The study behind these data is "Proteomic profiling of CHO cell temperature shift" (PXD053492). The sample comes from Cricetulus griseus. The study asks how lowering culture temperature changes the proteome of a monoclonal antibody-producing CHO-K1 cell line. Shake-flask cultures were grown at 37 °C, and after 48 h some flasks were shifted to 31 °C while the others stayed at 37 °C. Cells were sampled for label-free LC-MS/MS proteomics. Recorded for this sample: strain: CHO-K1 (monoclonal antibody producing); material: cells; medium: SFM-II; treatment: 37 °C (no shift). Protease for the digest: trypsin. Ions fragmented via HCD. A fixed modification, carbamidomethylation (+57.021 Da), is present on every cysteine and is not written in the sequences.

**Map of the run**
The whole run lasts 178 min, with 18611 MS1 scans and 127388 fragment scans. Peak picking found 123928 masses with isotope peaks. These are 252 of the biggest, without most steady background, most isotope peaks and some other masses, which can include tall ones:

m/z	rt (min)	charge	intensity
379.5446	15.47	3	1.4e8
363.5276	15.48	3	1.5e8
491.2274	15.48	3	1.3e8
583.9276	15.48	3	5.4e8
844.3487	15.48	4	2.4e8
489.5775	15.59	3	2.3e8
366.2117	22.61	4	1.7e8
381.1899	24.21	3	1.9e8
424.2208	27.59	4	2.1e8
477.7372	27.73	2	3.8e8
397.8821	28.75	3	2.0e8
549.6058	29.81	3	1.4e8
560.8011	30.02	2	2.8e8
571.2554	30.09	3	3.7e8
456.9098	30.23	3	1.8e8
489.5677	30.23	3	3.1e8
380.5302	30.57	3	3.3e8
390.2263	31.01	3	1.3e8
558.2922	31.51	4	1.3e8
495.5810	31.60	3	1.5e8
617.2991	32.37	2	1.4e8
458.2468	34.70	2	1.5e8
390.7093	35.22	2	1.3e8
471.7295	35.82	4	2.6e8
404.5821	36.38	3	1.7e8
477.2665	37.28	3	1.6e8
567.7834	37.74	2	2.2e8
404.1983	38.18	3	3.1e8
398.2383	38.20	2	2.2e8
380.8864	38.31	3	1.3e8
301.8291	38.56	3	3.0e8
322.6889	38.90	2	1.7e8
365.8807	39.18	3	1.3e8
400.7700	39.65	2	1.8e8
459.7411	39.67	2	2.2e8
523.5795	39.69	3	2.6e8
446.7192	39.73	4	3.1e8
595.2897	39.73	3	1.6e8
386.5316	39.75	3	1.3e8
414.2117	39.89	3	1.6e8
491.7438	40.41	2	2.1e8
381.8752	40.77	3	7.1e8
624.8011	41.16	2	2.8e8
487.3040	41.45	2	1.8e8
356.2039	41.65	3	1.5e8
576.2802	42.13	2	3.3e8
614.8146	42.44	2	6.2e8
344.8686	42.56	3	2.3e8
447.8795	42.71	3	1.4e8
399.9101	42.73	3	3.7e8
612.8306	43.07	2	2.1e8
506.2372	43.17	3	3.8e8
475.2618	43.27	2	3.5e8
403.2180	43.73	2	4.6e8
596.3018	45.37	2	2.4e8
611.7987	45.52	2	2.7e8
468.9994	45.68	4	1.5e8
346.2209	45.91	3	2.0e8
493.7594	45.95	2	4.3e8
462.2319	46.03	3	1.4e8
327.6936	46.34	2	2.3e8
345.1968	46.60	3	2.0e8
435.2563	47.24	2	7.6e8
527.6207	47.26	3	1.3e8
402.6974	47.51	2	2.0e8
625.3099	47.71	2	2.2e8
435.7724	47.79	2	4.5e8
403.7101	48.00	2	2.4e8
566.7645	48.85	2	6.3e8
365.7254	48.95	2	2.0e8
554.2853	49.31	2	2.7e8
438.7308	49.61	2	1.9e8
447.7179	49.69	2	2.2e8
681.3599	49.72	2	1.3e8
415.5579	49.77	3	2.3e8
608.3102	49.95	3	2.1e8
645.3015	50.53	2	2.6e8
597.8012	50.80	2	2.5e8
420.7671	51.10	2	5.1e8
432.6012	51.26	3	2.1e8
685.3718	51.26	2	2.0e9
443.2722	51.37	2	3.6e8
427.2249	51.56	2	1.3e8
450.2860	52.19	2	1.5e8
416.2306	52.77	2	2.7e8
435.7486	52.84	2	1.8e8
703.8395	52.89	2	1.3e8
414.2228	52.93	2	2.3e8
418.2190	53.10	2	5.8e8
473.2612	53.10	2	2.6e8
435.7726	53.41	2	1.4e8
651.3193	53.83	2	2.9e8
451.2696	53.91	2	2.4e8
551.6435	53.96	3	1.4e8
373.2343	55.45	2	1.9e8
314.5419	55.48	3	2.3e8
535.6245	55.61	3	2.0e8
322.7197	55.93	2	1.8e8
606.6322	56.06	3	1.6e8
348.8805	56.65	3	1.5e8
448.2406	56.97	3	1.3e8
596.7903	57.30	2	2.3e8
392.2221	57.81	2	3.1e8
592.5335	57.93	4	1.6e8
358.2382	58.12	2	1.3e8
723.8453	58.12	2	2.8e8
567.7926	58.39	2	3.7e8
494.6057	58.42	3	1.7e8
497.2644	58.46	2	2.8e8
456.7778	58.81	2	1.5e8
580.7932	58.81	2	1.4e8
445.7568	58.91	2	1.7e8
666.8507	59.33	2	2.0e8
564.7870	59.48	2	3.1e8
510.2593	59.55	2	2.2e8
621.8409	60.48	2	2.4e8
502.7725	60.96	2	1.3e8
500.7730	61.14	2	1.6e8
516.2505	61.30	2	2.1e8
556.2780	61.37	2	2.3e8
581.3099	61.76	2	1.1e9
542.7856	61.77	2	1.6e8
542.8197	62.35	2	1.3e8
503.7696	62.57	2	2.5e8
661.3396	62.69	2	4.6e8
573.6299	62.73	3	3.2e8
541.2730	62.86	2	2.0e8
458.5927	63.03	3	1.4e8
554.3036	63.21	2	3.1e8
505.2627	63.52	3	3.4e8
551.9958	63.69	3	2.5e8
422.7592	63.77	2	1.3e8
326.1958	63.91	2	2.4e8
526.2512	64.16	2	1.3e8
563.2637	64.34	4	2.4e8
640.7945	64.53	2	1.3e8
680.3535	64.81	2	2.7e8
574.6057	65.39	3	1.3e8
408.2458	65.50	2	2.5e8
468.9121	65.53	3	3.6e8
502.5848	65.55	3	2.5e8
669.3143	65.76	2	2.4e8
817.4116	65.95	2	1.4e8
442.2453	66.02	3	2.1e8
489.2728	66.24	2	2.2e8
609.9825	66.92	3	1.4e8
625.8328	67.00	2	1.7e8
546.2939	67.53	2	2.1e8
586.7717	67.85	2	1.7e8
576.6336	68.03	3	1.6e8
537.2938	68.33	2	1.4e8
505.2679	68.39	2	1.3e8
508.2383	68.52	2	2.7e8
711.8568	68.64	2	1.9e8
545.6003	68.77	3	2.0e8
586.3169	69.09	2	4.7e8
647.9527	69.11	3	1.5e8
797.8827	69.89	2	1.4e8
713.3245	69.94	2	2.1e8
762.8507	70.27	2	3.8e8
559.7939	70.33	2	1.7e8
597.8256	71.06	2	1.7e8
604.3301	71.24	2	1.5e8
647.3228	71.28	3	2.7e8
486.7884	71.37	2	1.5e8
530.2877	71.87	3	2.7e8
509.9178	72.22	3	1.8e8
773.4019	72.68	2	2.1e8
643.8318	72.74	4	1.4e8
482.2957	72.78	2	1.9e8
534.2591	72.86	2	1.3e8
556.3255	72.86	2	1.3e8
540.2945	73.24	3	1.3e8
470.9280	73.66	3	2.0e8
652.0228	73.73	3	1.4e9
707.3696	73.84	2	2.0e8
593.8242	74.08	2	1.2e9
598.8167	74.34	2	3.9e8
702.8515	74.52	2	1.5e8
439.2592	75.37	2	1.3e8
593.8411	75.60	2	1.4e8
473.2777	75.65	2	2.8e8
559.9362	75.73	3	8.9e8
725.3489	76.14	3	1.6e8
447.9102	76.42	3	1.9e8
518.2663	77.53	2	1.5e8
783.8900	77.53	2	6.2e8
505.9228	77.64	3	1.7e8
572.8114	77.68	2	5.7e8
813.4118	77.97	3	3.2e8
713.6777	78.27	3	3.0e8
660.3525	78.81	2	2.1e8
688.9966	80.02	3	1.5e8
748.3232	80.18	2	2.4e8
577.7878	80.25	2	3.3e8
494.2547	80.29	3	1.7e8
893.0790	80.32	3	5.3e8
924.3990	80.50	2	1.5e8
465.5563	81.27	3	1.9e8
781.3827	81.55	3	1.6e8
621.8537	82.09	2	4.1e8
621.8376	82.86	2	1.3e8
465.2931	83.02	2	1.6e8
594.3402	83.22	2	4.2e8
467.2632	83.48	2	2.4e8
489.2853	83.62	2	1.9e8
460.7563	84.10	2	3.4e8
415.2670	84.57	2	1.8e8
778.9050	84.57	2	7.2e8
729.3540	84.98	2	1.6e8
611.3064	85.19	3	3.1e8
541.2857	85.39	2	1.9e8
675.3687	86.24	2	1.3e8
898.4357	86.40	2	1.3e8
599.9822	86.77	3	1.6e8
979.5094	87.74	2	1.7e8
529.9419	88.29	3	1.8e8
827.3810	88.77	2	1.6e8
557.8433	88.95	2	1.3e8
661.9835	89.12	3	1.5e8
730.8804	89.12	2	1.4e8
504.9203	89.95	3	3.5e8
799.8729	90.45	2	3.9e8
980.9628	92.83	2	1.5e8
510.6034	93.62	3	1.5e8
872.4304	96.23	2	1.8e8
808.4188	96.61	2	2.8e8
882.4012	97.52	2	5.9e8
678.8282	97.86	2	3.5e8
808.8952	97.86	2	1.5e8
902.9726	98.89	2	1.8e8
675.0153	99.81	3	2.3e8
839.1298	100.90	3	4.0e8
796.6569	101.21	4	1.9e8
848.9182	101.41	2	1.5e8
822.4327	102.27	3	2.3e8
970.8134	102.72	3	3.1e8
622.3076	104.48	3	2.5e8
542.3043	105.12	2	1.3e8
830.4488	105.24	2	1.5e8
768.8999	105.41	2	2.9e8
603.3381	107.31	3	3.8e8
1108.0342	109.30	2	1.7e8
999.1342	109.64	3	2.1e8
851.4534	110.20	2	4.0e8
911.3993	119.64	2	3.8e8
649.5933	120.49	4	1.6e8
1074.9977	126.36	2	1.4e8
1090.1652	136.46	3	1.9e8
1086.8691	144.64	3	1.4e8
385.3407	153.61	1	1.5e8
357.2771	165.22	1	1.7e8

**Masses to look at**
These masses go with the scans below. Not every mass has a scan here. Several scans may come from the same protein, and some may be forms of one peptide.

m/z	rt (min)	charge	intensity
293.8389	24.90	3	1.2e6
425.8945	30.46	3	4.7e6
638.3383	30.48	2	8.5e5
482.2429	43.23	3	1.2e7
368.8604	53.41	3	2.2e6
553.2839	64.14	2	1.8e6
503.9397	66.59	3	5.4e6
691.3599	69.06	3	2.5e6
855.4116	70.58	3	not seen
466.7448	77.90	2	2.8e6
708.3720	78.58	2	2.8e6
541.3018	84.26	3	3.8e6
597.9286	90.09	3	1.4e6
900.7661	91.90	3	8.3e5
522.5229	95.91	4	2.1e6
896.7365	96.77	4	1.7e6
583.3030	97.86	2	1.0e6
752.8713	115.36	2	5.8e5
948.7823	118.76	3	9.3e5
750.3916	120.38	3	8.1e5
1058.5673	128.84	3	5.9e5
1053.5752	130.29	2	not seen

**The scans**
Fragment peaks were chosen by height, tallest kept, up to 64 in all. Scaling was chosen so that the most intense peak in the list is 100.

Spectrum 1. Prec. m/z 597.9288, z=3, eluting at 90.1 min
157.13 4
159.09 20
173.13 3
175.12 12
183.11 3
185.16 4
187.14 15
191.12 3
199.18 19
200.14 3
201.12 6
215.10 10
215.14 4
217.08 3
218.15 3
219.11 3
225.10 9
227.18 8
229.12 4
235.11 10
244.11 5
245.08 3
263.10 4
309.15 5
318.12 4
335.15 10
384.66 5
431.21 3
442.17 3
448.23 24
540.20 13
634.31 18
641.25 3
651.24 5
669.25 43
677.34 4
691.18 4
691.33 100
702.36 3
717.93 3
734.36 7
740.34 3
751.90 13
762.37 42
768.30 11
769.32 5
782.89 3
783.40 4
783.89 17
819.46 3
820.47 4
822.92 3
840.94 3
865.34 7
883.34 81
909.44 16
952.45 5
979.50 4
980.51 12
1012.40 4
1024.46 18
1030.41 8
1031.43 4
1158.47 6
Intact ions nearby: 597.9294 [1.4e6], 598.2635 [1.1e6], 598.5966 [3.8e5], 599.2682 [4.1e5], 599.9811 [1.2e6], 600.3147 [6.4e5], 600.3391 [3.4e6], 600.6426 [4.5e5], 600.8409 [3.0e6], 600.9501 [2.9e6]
Ranking:
- HSEGEEVDFAGWLCR: 99%
Protein: Dual specificity mitogen-activated protein kinase kinase 2 (Map2k2, A0A8C2M187)
Matched peaks: 159.09: W immonium, 175.12: y1, 191.12: int FA-CO, 201.12: int EV-CO, 215.10: int VD, 217.08: int SE, 219.11: int FA, 225.10: b2, 229.12: int EV, 235.11: int DF-CO, 244.11: int GW, 263.10: int DF, 309.15: y4-NH3^2, 318.12: y2-NH3, 335.15: y2, 384.66: b7^2, 431.21: y3-NH3, 442.17: b8^2, 448.23: y3, 540.20: b5, 634.31: y4, 641.25: a6, 651.24: b6-H2O, 669.25: b6, 691.33: y5, 762.37: y6, 865.34: b8-H2O, 883.34: b8, 909.44: y7, 1012.40: b9-H2O, 1024.46: y8, 1030.41: b9, 1158.47: b11

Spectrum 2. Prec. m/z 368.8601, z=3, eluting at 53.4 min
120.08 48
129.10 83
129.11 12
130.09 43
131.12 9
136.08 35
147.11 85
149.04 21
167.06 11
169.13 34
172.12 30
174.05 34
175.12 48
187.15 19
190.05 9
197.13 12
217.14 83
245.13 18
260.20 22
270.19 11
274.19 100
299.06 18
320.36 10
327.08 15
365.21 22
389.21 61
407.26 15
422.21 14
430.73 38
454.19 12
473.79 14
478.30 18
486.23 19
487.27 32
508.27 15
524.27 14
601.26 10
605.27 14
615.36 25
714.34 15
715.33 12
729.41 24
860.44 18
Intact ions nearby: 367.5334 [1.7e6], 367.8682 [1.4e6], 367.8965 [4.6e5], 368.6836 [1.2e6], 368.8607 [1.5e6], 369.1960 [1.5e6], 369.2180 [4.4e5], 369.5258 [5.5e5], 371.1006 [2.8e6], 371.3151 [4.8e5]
Ranking:
- MLMNHAFIK: 99%
Protein: Dual specificity mitogen-activated protein kinase kinase 2 (Map2k2, A0A8C2M187)
Matched peaks: 120.08: F immonium, 129.10: y1-H2O, 130.09: y1-NH3, 147.11: y1, 217.14: a2, 245.13: b2, 260.20: y2, 365.21: y6^2, 407.26: y3, 422.21: y7-NH3^2, 430.73: y7^2, 478.30: y4, 487.27: y8^2, 615.36: y5, 729.41: y6, 860.44: y7

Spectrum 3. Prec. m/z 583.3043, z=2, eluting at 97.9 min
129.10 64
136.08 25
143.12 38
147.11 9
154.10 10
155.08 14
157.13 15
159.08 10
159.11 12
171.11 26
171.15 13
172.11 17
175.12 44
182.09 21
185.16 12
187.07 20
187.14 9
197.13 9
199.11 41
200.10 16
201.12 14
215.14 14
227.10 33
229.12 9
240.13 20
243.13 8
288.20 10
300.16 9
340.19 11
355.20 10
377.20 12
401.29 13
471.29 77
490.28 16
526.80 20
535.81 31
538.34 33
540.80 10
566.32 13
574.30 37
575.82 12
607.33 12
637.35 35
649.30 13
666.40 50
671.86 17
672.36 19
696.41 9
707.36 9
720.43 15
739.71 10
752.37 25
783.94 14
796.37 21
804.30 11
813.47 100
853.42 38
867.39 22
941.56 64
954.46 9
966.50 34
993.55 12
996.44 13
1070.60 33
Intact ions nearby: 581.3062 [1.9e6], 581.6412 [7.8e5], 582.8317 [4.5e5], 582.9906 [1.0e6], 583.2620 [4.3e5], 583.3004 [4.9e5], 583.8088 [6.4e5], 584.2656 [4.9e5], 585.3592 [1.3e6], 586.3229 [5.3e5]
Ranking:
- QALTDFLMAR: 99%
Protein: Conserved oligomeric Golgi complex subunit 1 (Cog1, A0A8C2MH76)
Matched peaks: 172.11: a2, 175.12: y1, 182.09: b2-H2O, 200.10: b2, 377.20: y3, 490.28: y4, 574.30: precursor-H2O^2, 637.35: y5, 752.37: y6, 853.42: y7, 966.50: y8

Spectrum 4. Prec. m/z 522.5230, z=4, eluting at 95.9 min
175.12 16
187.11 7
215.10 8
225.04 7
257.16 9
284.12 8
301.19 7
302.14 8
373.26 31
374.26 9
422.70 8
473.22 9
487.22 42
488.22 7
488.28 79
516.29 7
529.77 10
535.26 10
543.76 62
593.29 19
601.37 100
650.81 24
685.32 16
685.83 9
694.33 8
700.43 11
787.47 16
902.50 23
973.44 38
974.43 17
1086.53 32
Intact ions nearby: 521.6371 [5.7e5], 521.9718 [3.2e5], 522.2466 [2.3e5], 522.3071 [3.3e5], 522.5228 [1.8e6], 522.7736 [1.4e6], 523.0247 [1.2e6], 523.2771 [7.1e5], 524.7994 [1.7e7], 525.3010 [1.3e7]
Ranking: unassigned

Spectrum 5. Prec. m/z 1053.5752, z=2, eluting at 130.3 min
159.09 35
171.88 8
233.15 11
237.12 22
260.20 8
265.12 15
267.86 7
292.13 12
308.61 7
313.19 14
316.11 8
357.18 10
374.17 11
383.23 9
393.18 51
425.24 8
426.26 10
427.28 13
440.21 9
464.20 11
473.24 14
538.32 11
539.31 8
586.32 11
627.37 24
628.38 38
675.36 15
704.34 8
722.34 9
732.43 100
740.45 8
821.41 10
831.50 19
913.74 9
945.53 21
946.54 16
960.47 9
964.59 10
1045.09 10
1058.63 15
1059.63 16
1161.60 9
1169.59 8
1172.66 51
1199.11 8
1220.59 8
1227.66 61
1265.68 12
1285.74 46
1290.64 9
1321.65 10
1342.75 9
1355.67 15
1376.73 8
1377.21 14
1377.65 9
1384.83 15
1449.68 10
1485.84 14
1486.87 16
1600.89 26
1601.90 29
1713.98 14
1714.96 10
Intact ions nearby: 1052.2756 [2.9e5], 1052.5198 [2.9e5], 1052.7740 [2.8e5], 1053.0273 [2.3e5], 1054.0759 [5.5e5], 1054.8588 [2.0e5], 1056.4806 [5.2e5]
Ranking:
- TYQIDTVINLNVPFEVIK: 99%
Protein: GTP:AMP phosphotransferase AK3, mitochondrial (Ak3, G3HS21)
Matched peaks: 237.12: a2, 260.20: y2, 265.12: b2, 292.13: int YQ, 357.18: int QID, 374.17: int PFE, 393.18: b3, 473.24: int VPFE, 586.32: int PFEVI, 704.34: b6-H2O, 722.34: b6, 732.43: y6, 821.41: b7, 831.50: y7, 945.53: y8, 1058.63: y9, 1059.63: y9 M+1, 1161.60: b10, 1172.66: y10, 1285.74: y11, 1384.83: y12, 1485.84: y13, 1600.89: y14, 1601.90: y14 M+1, 1713.98: y15

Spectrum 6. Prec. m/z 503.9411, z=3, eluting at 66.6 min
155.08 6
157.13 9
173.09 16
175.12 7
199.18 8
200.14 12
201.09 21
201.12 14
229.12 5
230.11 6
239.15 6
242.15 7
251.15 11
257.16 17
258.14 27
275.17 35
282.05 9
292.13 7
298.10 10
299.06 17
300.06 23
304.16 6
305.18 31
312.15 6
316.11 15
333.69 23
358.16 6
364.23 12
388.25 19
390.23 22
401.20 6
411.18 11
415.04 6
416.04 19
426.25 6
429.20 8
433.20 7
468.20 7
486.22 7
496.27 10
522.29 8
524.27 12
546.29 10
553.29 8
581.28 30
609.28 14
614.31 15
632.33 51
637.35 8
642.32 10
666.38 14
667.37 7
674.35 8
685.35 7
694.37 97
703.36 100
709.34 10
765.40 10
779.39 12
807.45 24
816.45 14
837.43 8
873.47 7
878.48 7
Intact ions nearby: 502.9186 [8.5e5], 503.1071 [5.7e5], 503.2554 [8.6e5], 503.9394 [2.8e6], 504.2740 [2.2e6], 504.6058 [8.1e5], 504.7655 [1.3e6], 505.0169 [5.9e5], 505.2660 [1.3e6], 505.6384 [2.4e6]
Ranking:
- ILHCLGLAEDIQK: 99%
Protein: Biliverdin reductase A (Blvra, A0A8C2QCP6)
Matched peaks: 173.09: int AE-CO, 199.18: a2, 201.09: int AE, 201.12: int DI-CO, 229.12: int DI, 242.15: int IQ, 251.15: int LH, 257.16: y2-H2O, 258.14: y2-NH3, 275.17: y2, 316.11: int AED, 364.23: b3, 388.25: y3, 411.18: int LHC, 429.20: int LAED, 468.20: int HCLG, 496.27: a4, 524.27: b4, 614.31: y5-H2O, 632.33: y5, 637.35: b5, 642.32: y11^2, 666.38: a6, 685.35: y6-H2O, 694.37: b6, 703.36: y6, 807.45: b7, 816.45: y7, 873.47: y8, 878.48: b8

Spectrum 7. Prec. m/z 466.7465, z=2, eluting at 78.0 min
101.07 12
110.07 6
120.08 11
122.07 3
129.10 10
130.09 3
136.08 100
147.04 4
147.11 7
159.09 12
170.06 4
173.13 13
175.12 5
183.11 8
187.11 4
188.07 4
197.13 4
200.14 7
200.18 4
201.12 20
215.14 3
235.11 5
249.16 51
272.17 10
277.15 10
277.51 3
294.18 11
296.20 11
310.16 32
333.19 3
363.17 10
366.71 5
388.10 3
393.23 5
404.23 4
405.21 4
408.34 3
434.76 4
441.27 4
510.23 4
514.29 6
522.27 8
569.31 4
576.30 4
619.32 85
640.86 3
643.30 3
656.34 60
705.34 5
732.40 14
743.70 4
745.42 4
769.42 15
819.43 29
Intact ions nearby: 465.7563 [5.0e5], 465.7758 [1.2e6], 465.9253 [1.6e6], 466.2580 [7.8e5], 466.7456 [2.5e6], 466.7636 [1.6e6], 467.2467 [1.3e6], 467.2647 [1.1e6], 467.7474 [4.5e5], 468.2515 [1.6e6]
Ranking:
- YLSFQFK: 99%
Protein: Biliverdin reductase A (Blvra, A0A8C2QCP6)
Matched peaks: 101.07: Q immonium, 120.08: F immonium, 129.10: y1-H2O, 130.09: y1-NH3, 136.08: Y immonium, 147.11: y1, 173.13: int LS-CO, 183.11: int LS-H2O, 201.12: int LS, 235.11: int SF, 249.16: a2, 277.15: b2, 294.18: y2, 363.17: int SFQ, 405.21: y3-NH3, 569.31: y4, 656.34: y5, 769.42: y6

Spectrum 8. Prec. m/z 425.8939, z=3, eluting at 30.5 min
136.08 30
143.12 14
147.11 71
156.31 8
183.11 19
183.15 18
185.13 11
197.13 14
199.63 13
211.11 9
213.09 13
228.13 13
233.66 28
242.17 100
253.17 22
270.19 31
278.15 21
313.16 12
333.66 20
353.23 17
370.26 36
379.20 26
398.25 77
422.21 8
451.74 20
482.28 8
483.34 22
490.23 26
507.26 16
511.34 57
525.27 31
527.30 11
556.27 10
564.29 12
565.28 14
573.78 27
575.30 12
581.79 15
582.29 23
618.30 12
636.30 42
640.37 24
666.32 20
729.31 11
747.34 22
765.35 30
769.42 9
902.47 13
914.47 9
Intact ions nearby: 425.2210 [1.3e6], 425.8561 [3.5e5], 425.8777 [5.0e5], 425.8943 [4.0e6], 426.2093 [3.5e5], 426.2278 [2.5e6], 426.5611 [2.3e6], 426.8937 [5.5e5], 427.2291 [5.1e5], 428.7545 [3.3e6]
Ranking:
- LRQIEEQTMK: 99%
Protein: Radixin (H671_4g11399, A0A061I5M2)
Matched peaks: 147.11: y1, 199.63: b3^2, 253.17: b2-NH3, 270.19: b2, 278.15: y2, 370.26: a3, 379.20: y3, 398.25: b3, 483.34: a4, 490.23: y4-NH3, 507.26: y4, 511.34: b4, 556.27: b9-H2O^2, 581.79: y9^2, 618.30: y5-H2O, 636.30: y5, 640.37: b5, 747.34: y6-H2O, 765.35: y6, 769.42: b6

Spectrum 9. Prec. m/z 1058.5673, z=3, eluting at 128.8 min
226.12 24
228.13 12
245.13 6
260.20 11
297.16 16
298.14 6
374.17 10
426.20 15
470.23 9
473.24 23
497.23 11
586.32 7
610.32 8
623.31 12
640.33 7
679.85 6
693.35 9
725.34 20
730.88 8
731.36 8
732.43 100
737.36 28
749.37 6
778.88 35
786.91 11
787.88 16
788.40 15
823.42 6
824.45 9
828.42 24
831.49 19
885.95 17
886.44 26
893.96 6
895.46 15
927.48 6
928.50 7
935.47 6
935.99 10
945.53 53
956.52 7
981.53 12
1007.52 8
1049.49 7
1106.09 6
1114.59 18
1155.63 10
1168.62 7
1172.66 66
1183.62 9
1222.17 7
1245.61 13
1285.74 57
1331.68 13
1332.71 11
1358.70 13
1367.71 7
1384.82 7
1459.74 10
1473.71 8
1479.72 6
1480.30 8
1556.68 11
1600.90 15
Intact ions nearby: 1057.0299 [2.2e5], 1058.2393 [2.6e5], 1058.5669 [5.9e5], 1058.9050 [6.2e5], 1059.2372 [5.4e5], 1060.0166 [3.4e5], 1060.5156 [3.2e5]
Ranking:
- TLPQAEALDKTYQIDTVINLNVPFEVIK via the M+1 peak: 80%
- TLPQAEALDKTYQ[+0.9840]IDTVINLNVPFEVIK: 5%
A deamidated peptide is hard to tell from a heavier isotope of the unmodified one.
Protein: GTP:AMP phosphotransferase AK3, mitochondrial (Ak3, G3HS21)
Matched peaks (top candidate): 226.12: int PQ, 228.13: int IN, 245.13: int PF, 260.20: y2, 297.16: int PQA, 374.17: int PFE, 426.20: int PQAE, 473.24: int VPFE, 497.23: int PQAEA, 586.32: int PFEVI, 640.33: b6, 693.35: b7-H2O, 732.43: y6, 786.91: b14^2, 824.45: b8, 831.49: y7, 885.95: b16-H2O^2, 886.44: b16-NH3^2, 928.50: y8-NH3, 945.53: y8, 1106.09: b20-NH3^2, 1114.59: b20^2, 1155.63: y10-NH3, 1168.62: b11, 1172.66: y10, 1285.74: y11, 1331.68: b12, 1384.82: y12, 1459.74: b13, 1600.90: y14

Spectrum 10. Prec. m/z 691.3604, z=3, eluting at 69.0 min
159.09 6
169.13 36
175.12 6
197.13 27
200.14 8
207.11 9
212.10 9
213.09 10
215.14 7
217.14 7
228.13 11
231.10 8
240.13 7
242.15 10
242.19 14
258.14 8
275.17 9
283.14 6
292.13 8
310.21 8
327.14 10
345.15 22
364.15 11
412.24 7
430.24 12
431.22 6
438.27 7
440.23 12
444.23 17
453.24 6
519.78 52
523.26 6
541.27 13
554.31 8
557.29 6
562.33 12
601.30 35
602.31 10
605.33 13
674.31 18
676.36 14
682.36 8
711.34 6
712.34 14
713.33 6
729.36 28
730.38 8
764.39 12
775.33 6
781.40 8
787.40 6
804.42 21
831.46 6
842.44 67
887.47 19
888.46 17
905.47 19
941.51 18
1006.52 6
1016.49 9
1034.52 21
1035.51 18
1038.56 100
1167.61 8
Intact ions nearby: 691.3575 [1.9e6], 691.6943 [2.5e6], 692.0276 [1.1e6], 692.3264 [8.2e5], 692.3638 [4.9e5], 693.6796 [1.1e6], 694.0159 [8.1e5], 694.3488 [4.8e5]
Ranking:
- LKAYEAQTEPVLQYYQK: 99%
Protein: GTP:AMP phosphotransferase AK3, mitochondrial (Ak3, G3HS21)
Matched peaks: 169.13: int PV-CO, 197.13: int PV, 200.14: int KA, 213.09: int TE-H2O, 231.10: int TE, 242.15: int LQ, 242.19: b2, 258.14: y2-NH3, 275.17: y2, 292.13: int QY, 310.21: int PVL, 364.15: int AYE, 438.27: int PVLQ, 444.23: b8-H2O^2, 453.24: b8^2, 519.78: y8^2, 557.29: b10-H2O^2, 601.30: y4, 605.33: b5, 676.36: b6, 712.34: y5-NH3, 729.36: y5, 787.40: b7-NH3, 804.42: b7, 842.44: y6, 887.47: b8-H2O, 888.46: b8-NH3, 905.47: b8, 941.51: y7, 1006.52: a9, 1016.49: b9-H2O, 1034.52: b9, 1038.56: y8, 1167.61: y9

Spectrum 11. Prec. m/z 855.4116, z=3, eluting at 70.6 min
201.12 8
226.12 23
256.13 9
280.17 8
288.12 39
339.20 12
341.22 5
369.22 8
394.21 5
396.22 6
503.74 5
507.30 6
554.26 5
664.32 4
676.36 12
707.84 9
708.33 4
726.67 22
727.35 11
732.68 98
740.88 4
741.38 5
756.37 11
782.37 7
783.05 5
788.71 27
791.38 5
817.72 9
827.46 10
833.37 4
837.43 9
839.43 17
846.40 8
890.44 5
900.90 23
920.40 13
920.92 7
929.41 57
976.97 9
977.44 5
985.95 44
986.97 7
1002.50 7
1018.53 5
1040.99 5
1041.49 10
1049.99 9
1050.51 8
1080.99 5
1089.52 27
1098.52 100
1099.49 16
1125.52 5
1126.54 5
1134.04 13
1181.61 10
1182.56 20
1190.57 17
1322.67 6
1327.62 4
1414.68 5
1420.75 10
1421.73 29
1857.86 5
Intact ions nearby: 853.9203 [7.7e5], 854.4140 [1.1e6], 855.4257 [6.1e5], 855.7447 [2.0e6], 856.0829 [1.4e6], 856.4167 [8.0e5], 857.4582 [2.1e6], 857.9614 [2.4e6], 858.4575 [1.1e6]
Ranking:
- LSPAPQLGPSSDSHTSYYSESVVR: 99%
Protein: Protein unc-84-like B (Sun2, G3I2J5)
Matched peaks: 201.12: b2, 226.12: int PQ, 256.13: int SPA, 280.17: b3-H2O, 341.22: a4, 369.22: b4, 394.21: int PAPQ, 396.22: int PQLG, 507.30: int PAPQL, 664.32: y11^2, 676.36: y6, 707.84: y12^2, 788.71: y22^3, 817.72: y23^3, 839.43: y7, 900.90: y16^2, 920.40: y17-H2O^2, 920.92: y17-NH3^2, 929.41: y17^2, 976.97: y18-H2O^2, 977.44: y18-NH3^2, 985.95: y18^2, 1002.50: y8, 1018.53: b11-NH3, 1040.99: y19-H2O^2, 1041.49: y19-NH3^2, 1049.99: y19^2, 1089.52: y9, 1098.52: y20^2, 1125.52: y21-NH3^2, 1134.04: y21^2, 1182.56: y22^2, 1190.57: y10, 1327.62: y11, 1414.68: y12, 1857.86: y17

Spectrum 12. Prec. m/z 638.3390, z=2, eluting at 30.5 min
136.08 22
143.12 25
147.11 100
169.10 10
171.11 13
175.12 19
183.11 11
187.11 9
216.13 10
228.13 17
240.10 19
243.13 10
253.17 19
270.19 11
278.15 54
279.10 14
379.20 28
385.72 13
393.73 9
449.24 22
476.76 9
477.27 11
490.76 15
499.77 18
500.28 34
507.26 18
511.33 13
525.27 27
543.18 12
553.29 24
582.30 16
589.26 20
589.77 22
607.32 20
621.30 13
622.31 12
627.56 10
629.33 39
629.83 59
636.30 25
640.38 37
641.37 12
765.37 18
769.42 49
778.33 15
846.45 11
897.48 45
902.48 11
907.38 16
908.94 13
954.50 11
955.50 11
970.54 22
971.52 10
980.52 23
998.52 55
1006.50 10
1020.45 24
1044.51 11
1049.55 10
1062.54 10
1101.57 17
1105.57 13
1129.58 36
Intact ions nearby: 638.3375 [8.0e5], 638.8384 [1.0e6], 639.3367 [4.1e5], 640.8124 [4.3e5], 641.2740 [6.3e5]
The same neutral mass as scan 8, in a different charge state and at about the same time. The peaks in common include scan 8's b4, b5, b6, y1, y2, y3, y4 and y5.
Ranking:
- LRQIEEQTMK: 99%
Protein: Radixin (H671_4g11399, A0A061I5M2)
Matched peaks: 147.11: y1, 243.13: int IE, 253.17: b2-NH3, 270.19: b2, 278.15: y2, 379.20: y3, 449.24: b7^2, 490.76: b8-H2O^2, 499.77: b8^2, 507.26: y4, 511.33: b4, 629.33: precursor-H2O^2, 629.83: precursor-NH3^2, 636.30: y5, 640.38: b5, 769.42: b6, 897.48: b7, 970.54: a8, 980.52: b8-H2O, 998.52: b8, 1006.50: y8, 1101.57: a9, 1129.58: b9

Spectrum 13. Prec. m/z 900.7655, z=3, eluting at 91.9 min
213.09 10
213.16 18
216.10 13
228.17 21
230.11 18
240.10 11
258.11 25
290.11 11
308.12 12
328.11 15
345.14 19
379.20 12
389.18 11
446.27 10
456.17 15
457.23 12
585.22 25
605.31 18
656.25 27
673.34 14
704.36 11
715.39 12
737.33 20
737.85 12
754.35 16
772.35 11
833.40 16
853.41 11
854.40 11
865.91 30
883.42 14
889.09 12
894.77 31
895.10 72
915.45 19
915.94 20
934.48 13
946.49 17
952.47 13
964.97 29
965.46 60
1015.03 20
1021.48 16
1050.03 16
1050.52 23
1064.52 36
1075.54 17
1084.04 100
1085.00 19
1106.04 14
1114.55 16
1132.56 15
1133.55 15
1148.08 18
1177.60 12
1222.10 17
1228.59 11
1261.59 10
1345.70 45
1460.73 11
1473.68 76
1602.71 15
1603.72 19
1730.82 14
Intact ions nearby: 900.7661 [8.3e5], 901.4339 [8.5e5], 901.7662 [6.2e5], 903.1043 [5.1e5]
Ranking:
- QESQEAVVVKEPDEGELEEEWLK: 99%
Protein: Rho GTPase-activating protein 18 (LOC103158731, A0A8C2LG22)
Matched peaks: 213.09: int PD, 216.10: int SQ, 228.17: int VK, 230.11: a2, 240.10: b2-H2O, 258.11: b2, 328.11: b3-NH3, 345.14: b3, 446.27: y3, 456.17: b4-NH3, 585.22: b5-NH3, 605.31: b11-H2O^2, 656.25: b6-NH3, 704.36: y5, 737.33: y12^2, 754.35: b7-H2O, 772.35: b7, 833.40: y6, 853.41: b8-H2O, 854.40: b8-NH3, 865.91: y14^2, 894.77: precursor-H2O^3, 895.10: precursor-NH3^3, 915.45: y15^2, 946.49: y7, 952.47: b9-H2O, 964.97: y16^2, 1050.03: y18^2, 1050.52: y18^2 M+1, 1075.54: y8, 1106.04: y19-NH3^2, 1114.55: y19^2, 1132.56: y9, 1222.10: y21^2, 1261.59: y10, 1473.68: y12, 1602.71: y13, 1603.72: y13 M+1, 1730.82: y14

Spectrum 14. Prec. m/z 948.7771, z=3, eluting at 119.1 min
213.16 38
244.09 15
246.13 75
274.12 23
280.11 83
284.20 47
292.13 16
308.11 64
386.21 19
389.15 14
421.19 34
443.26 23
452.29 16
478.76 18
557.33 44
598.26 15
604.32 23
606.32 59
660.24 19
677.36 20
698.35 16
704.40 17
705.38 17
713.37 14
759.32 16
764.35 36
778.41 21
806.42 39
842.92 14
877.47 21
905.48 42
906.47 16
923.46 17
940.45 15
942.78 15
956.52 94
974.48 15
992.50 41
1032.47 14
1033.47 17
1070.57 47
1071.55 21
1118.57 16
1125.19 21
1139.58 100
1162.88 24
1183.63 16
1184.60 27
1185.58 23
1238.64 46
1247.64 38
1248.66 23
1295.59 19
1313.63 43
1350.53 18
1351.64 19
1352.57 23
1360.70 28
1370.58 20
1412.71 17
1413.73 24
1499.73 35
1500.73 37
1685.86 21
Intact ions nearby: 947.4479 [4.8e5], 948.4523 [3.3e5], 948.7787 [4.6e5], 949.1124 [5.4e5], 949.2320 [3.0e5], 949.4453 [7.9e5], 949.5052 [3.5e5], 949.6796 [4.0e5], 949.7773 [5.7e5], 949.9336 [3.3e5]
Ranking:
- CLDDDTYMKDLYQLNPNAEWVIK: 90%
Protein: Rho GTPase-activating protein 18 (LOC103158731, A0A8C2LG22)
Matched peaks: 246.13: a2, 274.12: b2, 389.15: b3, 478.76: y8^2, 598.26: int PNAEW, 842.92: y14-H2O^2, 942.78: precursor-H2O^3, 956.52: y8, 1070.57: y9, 1183.63: y10, 1352.57: b11-H2O, 1370.58: b11, 1685.86: y14-NH3
Further peaks fit a co-eluting peptide: CFICDSQDPYHEAFNPDSHLIENVVTTFAPNR (4+), giving 308.11: b2, 386.21: y3, 421.19: b3, 604.32: y5, 905.48: y8, 1247.64: y11

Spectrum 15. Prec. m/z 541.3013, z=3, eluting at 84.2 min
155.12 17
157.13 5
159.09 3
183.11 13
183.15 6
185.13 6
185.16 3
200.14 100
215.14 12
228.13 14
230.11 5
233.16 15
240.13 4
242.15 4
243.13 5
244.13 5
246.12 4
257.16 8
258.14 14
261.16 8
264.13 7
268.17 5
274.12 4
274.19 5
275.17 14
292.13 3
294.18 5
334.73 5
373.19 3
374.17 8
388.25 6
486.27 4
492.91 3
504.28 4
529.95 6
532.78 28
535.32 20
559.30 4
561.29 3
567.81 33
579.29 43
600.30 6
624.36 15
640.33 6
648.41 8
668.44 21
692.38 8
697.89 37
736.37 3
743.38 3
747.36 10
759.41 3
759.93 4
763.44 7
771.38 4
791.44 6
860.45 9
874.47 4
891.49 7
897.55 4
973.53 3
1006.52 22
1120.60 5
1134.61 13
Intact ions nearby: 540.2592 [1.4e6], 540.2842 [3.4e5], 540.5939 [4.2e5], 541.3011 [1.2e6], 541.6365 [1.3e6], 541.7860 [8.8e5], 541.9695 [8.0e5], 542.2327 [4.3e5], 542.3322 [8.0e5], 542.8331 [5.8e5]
Ranking:
- NIFLKDQDIFIQK: 99%
Protein: Biliverdin reductase A (Blvra, A0A8C2QCP6)
Matched peaks: 200.14: a2, 228.13: b2, 233.16: int IF-CO, 242.15: int IQ, 244.13: int KD, 257.16: y2-H2O, 258.14: y2-NH3, 261.16: int IF, 268.17: y4^2, 275.17: y2, 388.25: y3, 504.28: int FLKD, 535.32: y4, 559.30: y9-NH3^2, 567.81: y9^2, 624.36: y10^2, 648.41: y5, 697.89: y11^2, 763.44: y6, 874.47: y7-NH3, 891.49: y7, 1006.52: y8, 1134.61: y9

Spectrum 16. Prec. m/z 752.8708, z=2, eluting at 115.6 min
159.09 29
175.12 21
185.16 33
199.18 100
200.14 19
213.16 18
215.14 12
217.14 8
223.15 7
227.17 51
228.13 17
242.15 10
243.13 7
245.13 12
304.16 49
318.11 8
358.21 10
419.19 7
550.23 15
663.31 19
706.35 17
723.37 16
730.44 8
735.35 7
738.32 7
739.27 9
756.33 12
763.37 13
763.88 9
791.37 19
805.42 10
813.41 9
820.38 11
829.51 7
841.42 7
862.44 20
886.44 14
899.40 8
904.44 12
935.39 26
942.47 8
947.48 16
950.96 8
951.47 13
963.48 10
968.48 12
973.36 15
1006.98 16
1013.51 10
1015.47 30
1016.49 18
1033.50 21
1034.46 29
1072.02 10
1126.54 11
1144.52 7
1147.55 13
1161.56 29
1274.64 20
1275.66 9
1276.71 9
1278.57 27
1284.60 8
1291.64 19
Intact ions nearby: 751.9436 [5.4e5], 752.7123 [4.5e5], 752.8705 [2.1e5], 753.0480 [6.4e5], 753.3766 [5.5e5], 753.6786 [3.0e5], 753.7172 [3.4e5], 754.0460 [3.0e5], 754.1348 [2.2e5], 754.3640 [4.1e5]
Ranking:
- LIMLVDDFYYGR: 65%
Protein: Pogo transposable element with ZNF domain (Pogz, G3H306), if the peptide is right
Matched peaks: 175.12: y1, 199.18: a2, 227.17: b2, 358.21: b3, 935.39: y7, 947.48: b8, 1034.46: y8, 1147.55: y9, 1278.57: y10
Further peaks fit a co-eluting peptide: LLEEFVNHIQELQIMDER (3+), giving 304.16: y2, 419.19: y3, 550.23: y4, 663.31: y5, 791.37: y6, 1033.50: y8, 1161.56: y9, 1274.64: y10

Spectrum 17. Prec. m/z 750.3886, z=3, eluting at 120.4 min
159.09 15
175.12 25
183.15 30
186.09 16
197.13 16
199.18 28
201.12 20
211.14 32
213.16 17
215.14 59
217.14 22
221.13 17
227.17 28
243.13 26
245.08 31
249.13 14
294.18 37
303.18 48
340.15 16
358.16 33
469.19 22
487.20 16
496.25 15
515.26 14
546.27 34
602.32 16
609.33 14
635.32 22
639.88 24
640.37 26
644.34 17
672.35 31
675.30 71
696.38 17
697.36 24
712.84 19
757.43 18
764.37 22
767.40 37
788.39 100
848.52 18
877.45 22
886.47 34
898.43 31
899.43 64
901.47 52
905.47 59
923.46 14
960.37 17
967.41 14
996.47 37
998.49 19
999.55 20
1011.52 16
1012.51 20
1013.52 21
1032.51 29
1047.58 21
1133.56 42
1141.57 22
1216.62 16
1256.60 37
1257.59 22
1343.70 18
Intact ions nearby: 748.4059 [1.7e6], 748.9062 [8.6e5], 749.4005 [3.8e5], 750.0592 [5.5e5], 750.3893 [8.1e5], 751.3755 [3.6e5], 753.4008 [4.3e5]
Ranking:
- TKDSGLFGVPLTMLLEQDQR via the M+1 peak: 99%
Protein: Rho GTPase-activating protein 18 (LOC103158731, A0A8C2LG22)
Matched peaks: 175.12: y1, 303.18: y2, 546.27: y4, 602.32: b6, 672.35: y11^2, 675.30: y5, 788.39: y6, 901.47: y7, 905.47: b9, 1032.51: y8, 1133.56: y9, 1343.70: y11

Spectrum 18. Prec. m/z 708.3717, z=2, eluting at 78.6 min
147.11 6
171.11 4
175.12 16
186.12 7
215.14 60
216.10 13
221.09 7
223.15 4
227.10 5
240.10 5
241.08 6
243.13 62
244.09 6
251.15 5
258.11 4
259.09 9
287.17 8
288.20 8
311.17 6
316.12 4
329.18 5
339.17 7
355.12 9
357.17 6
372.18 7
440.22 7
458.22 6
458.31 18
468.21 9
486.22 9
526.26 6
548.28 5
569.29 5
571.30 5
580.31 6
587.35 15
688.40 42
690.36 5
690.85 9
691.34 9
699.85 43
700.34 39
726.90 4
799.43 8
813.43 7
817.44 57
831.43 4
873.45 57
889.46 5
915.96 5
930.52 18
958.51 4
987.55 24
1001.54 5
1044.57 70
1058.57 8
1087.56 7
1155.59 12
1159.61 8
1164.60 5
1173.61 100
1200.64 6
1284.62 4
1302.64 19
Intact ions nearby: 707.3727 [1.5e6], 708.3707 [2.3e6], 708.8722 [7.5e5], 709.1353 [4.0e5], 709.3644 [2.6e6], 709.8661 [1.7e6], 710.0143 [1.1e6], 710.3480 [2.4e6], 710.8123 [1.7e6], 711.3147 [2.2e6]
Ranking:
- IEEGGLETEGLLR: 99%
Protein: Rho GTPase-activating protein 18 (LOC103158731, A0A8C2LG22)
Matched peaks: 171.11: int GL, 175.12: y1, 215.14: a2, 241.08: int EE-H2O, 243.13: b2, 244.09: int EGG, 259.09: int EE, 288.20: y2, 316.12: int EEG, 357.17: int EGGL, 372.18: b3, 458.22: a5, 458.31: y4, 468.21: b5-H2O, 486.22: b5, 587.35: y5, 688.40: y6, 699.85: precursor-NH3^2, 799.43: y7-H2O, 817.44: y7, 930.52: y8, 987.55: y9, 1044.57: y10, 1155.59: y11-H2O, 1173.61: y11, 1302.64: y12

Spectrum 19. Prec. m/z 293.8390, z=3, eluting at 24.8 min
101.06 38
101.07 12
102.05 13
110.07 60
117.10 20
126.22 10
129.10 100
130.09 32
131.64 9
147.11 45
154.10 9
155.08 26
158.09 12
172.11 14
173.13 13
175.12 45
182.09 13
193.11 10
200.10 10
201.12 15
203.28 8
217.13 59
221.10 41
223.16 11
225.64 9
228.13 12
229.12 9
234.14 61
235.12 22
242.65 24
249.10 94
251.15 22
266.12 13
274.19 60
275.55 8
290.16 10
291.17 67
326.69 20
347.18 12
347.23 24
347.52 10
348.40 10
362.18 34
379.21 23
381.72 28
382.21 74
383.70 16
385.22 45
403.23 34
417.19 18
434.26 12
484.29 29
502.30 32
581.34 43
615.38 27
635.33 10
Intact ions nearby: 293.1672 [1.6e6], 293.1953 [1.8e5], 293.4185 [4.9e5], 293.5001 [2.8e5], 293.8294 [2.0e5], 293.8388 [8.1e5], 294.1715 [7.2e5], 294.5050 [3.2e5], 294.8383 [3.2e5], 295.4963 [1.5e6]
Ranking:
- VQAPHLSK: 99%
Protein: Rho GTPase-activating protein 18 (LOC103158731, A0A8C2LG22)
Matched peaks: 101.07: Q immonium, 110.07: H immonium, 129.10: y1-H2O, 130.09: y1-NH3, 147.11: y1, 228.13: b2, 234.14: y2, 242.65: y4^2, 291.17: y5^2, 326.69: y6^2, 347.23: y3, 381.72: y7-H2O^2, 382.21: y7-NH3^2, 484.29: y4, 581.34: y5
Further peaks fit a co-eluting peptide: QHLVEVR (3+), giving 175.12: y1, 266.12: b2, 274.19: y2, 379.21: b3, 403.23: y3, 502.30: y4, 615.38: y5

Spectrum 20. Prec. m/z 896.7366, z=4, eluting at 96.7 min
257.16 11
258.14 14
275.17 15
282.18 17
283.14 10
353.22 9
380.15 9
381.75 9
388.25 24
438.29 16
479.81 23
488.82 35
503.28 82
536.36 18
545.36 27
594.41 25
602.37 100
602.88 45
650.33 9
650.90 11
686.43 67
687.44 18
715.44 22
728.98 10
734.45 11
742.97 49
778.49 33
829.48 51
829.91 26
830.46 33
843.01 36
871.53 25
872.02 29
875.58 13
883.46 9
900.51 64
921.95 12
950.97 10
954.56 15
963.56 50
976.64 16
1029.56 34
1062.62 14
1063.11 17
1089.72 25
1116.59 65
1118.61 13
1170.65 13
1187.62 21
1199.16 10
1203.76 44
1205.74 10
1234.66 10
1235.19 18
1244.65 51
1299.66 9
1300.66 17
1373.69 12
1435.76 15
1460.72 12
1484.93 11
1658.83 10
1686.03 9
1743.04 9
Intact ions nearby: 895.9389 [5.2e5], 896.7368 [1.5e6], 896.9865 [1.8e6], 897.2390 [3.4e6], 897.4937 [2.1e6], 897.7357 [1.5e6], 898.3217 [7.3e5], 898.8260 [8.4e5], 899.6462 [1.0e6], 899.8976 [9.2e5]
Ranking:
- RKPVLPALTINPAIAEGPSPTSEGASEANLVDLQK: 99%
Protein: Dual specificity mitogen-activated protein kinase kinase 2 (Map2k2, A0A8C2M187)
Matched peaks: 257.16: y2-H2O, 258.14: y2-NH3, 275.17: y2, 282.18: int LPA, 283.14: int NPA, 353.22: int PAIA, 381.75: b7^2, 388.25: y3, 438.29: b8^2, 479.81: b9-H2O^2, 488.82: b9^2, 503.28: y4, 536.36: b10-H2O^2, 545.36: b10^2, 594.41: b5, 650.90: b12^2, 686.43: b13^2, 715.44: y6, 734.45: b14-NH3^2, 742.97: b14^2, 778.49: b15^2, 829.48: y7, 829.91: y16^2, 843.01: b16^2, 875.58: b8, 900.51: y8, 921.95: y18^2, 954.56: b19-H2O^2, 963.56: b19^2, 976.64: b9, 1029.56: y9, 1062.62: b21^2, 1089.72: b10, 1116.59: y10, 1170.65: b23^2, 1187.62: y11, 1199.16: b24^2, 1203.76: b11, 1234.66: b25^2, 1244.65: y12, 1373.69: y13, 1460.72: y14, 1484.93: b14, 1658.83: y16

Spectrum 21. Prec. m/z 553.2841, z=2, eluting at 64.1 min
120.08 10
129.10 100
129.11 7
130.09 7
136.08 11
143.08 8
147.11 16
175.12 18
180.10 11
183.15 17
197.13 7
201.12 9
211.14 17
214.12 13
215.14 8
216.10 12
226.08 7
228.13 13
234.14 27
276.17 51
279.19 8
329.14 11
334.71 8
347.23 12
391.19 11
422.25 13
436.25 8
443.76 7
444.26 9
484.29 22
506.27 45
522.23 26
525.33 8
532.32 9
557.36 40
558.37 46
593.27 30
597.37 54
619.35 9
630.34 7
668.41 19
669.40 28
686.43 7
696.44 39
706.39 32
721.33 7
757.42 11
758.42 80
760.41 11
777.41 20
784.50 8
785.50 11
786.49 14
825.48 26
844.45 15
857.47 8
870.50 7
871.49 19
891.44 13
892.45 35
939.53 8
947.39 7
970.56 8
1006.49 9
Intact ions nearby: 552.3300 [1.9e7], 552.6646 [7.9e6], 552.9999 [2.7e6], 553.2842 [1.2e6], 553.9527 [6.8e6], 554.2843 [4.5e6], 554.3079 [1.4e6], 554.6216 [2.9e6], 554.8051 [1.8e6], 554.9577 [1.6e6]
Ranking:
- VNDASLPSFR: 99%
Protein: Rho GTPase-activating protein 18 (LOC103158731, A0A8C2LG22)
Matched peaks: 120.08: F immonium, 129.11: R immonium, 175.12: y1, 214.12: b2, 329.14: b3, 506.27: y4, 619.35: y5, 706.39: y6, 777.41: y7, 892.45: y8, 1006.49: y9
Further peaks fit a co-eluting peptide: IRVDIVENQAMDTR (3+), giving 276.17: y2, 391.19: y3, 484.29: b4, 522.23: y4, 593.27: y5, 597.37: b5, 696.44: b6, 721.33: y6, 825.48: b7, 939.53: b8

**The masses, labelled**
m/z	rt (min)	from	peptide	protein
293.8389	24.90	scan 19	VQAPHLSK	Rho GTPase-activating protein 18 (A0A8C2LG22)
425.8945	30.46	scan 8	LRQIEEQTMK	Radixin (A0A061I5M2)
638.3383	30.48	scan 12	LRQIEEQTMK	Radixin (A0A061I5M2)
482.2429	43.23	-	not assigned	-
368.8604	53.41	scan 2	MLMNHAFIK	Map2k2
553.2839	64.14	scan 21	VNDASLPSFR	Rho GTPase-activating protein 18 (A0A8C2LG22)
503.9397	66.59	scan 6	ILHCLGLAEDIQK	Blvra
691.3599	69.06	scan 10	LKAYEAQTEPVLQYYQK	Ak3
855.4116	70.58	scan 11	LSPAPQLGPSSDSHTSYYSESVVR	Sun2
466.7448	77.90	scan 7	YLSFQFK	Blvra
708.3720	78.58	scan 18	IEEGGLETEGLLR	Rho GTPase-activating protein 18 (A0A8C2LG22)
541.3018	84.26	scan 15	NIFLKDQDIFIQK	Blvra
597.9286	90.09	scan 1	HSEGEEVDFAGWLCR	Map2k2
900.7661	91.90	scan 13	QESQEAVVVKEPDEGELEEEWLK	Rho GTPase-activating protein 18 (A0A8C2LG22)
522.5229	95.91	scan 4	not assigned	-
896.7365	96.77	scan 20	RKPVLPALTINPAIAEGPSPTSEGASEANLVDLQK	Map2k2
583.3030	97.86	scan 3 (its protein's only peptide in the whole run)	QALTDFLMAR	Cog1 (rests on one peptide)
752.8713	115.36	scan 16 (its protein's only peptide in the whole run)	LIMLVDDFYYGR (uncertain)	Pogz, if the peptide is right (rests on one peptide)
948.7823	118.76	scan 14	CLDDDTYMKDLYQLNPNAEWVIK	Rho GTPase-activating protein 18 (A0A8C2LG22)
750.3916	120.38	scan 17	TKDSGLFGVPLTMLLEQDQR via the M+1 peak	Rho GTPase-activating protein 18 (A0A8C2LG22)
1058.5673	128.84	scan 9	TLPQAEALDKTYQIDTVINLNVPFEVIK via the M+1 peak (uncertain)	Ak3
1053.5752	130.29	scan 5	TYQIDTVINLNVPFEVIK	Ak3

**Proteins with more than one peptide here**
- Scans 1, 2 and 20: 3 peptides of Dual specificity mitogen-activated protein kinase kinase 2 (Map2k2, A0A8C2M187). These scans cover residues 5-39 and 362-385 of its 400 residues.
- Scans 5, 9 and 10: 3 peptides of GTP:AMP phosphotransferase AK3, mitochondrial (Ak3, G3HS21). These scans cover residues 95-122 and 173-189 of its 227 residues.
- Scans 6, 7 and 15: 3 peptides of Biliverdin reductase A (Blvra, A0A8C2QCP6). These scans cover residues 227-233, 248-260 and 277-289 of its 295 residues.
- Scans 13, 14, 17, 18, 19 and 21: 6 peptides of Rho GTPase-activating protein 18 (LOC103158731, A0A8C2LG22). These scans cover residues 92-114, 259-268, 319-338, 356-368, 584-591 and 640-662 of its 666 residues.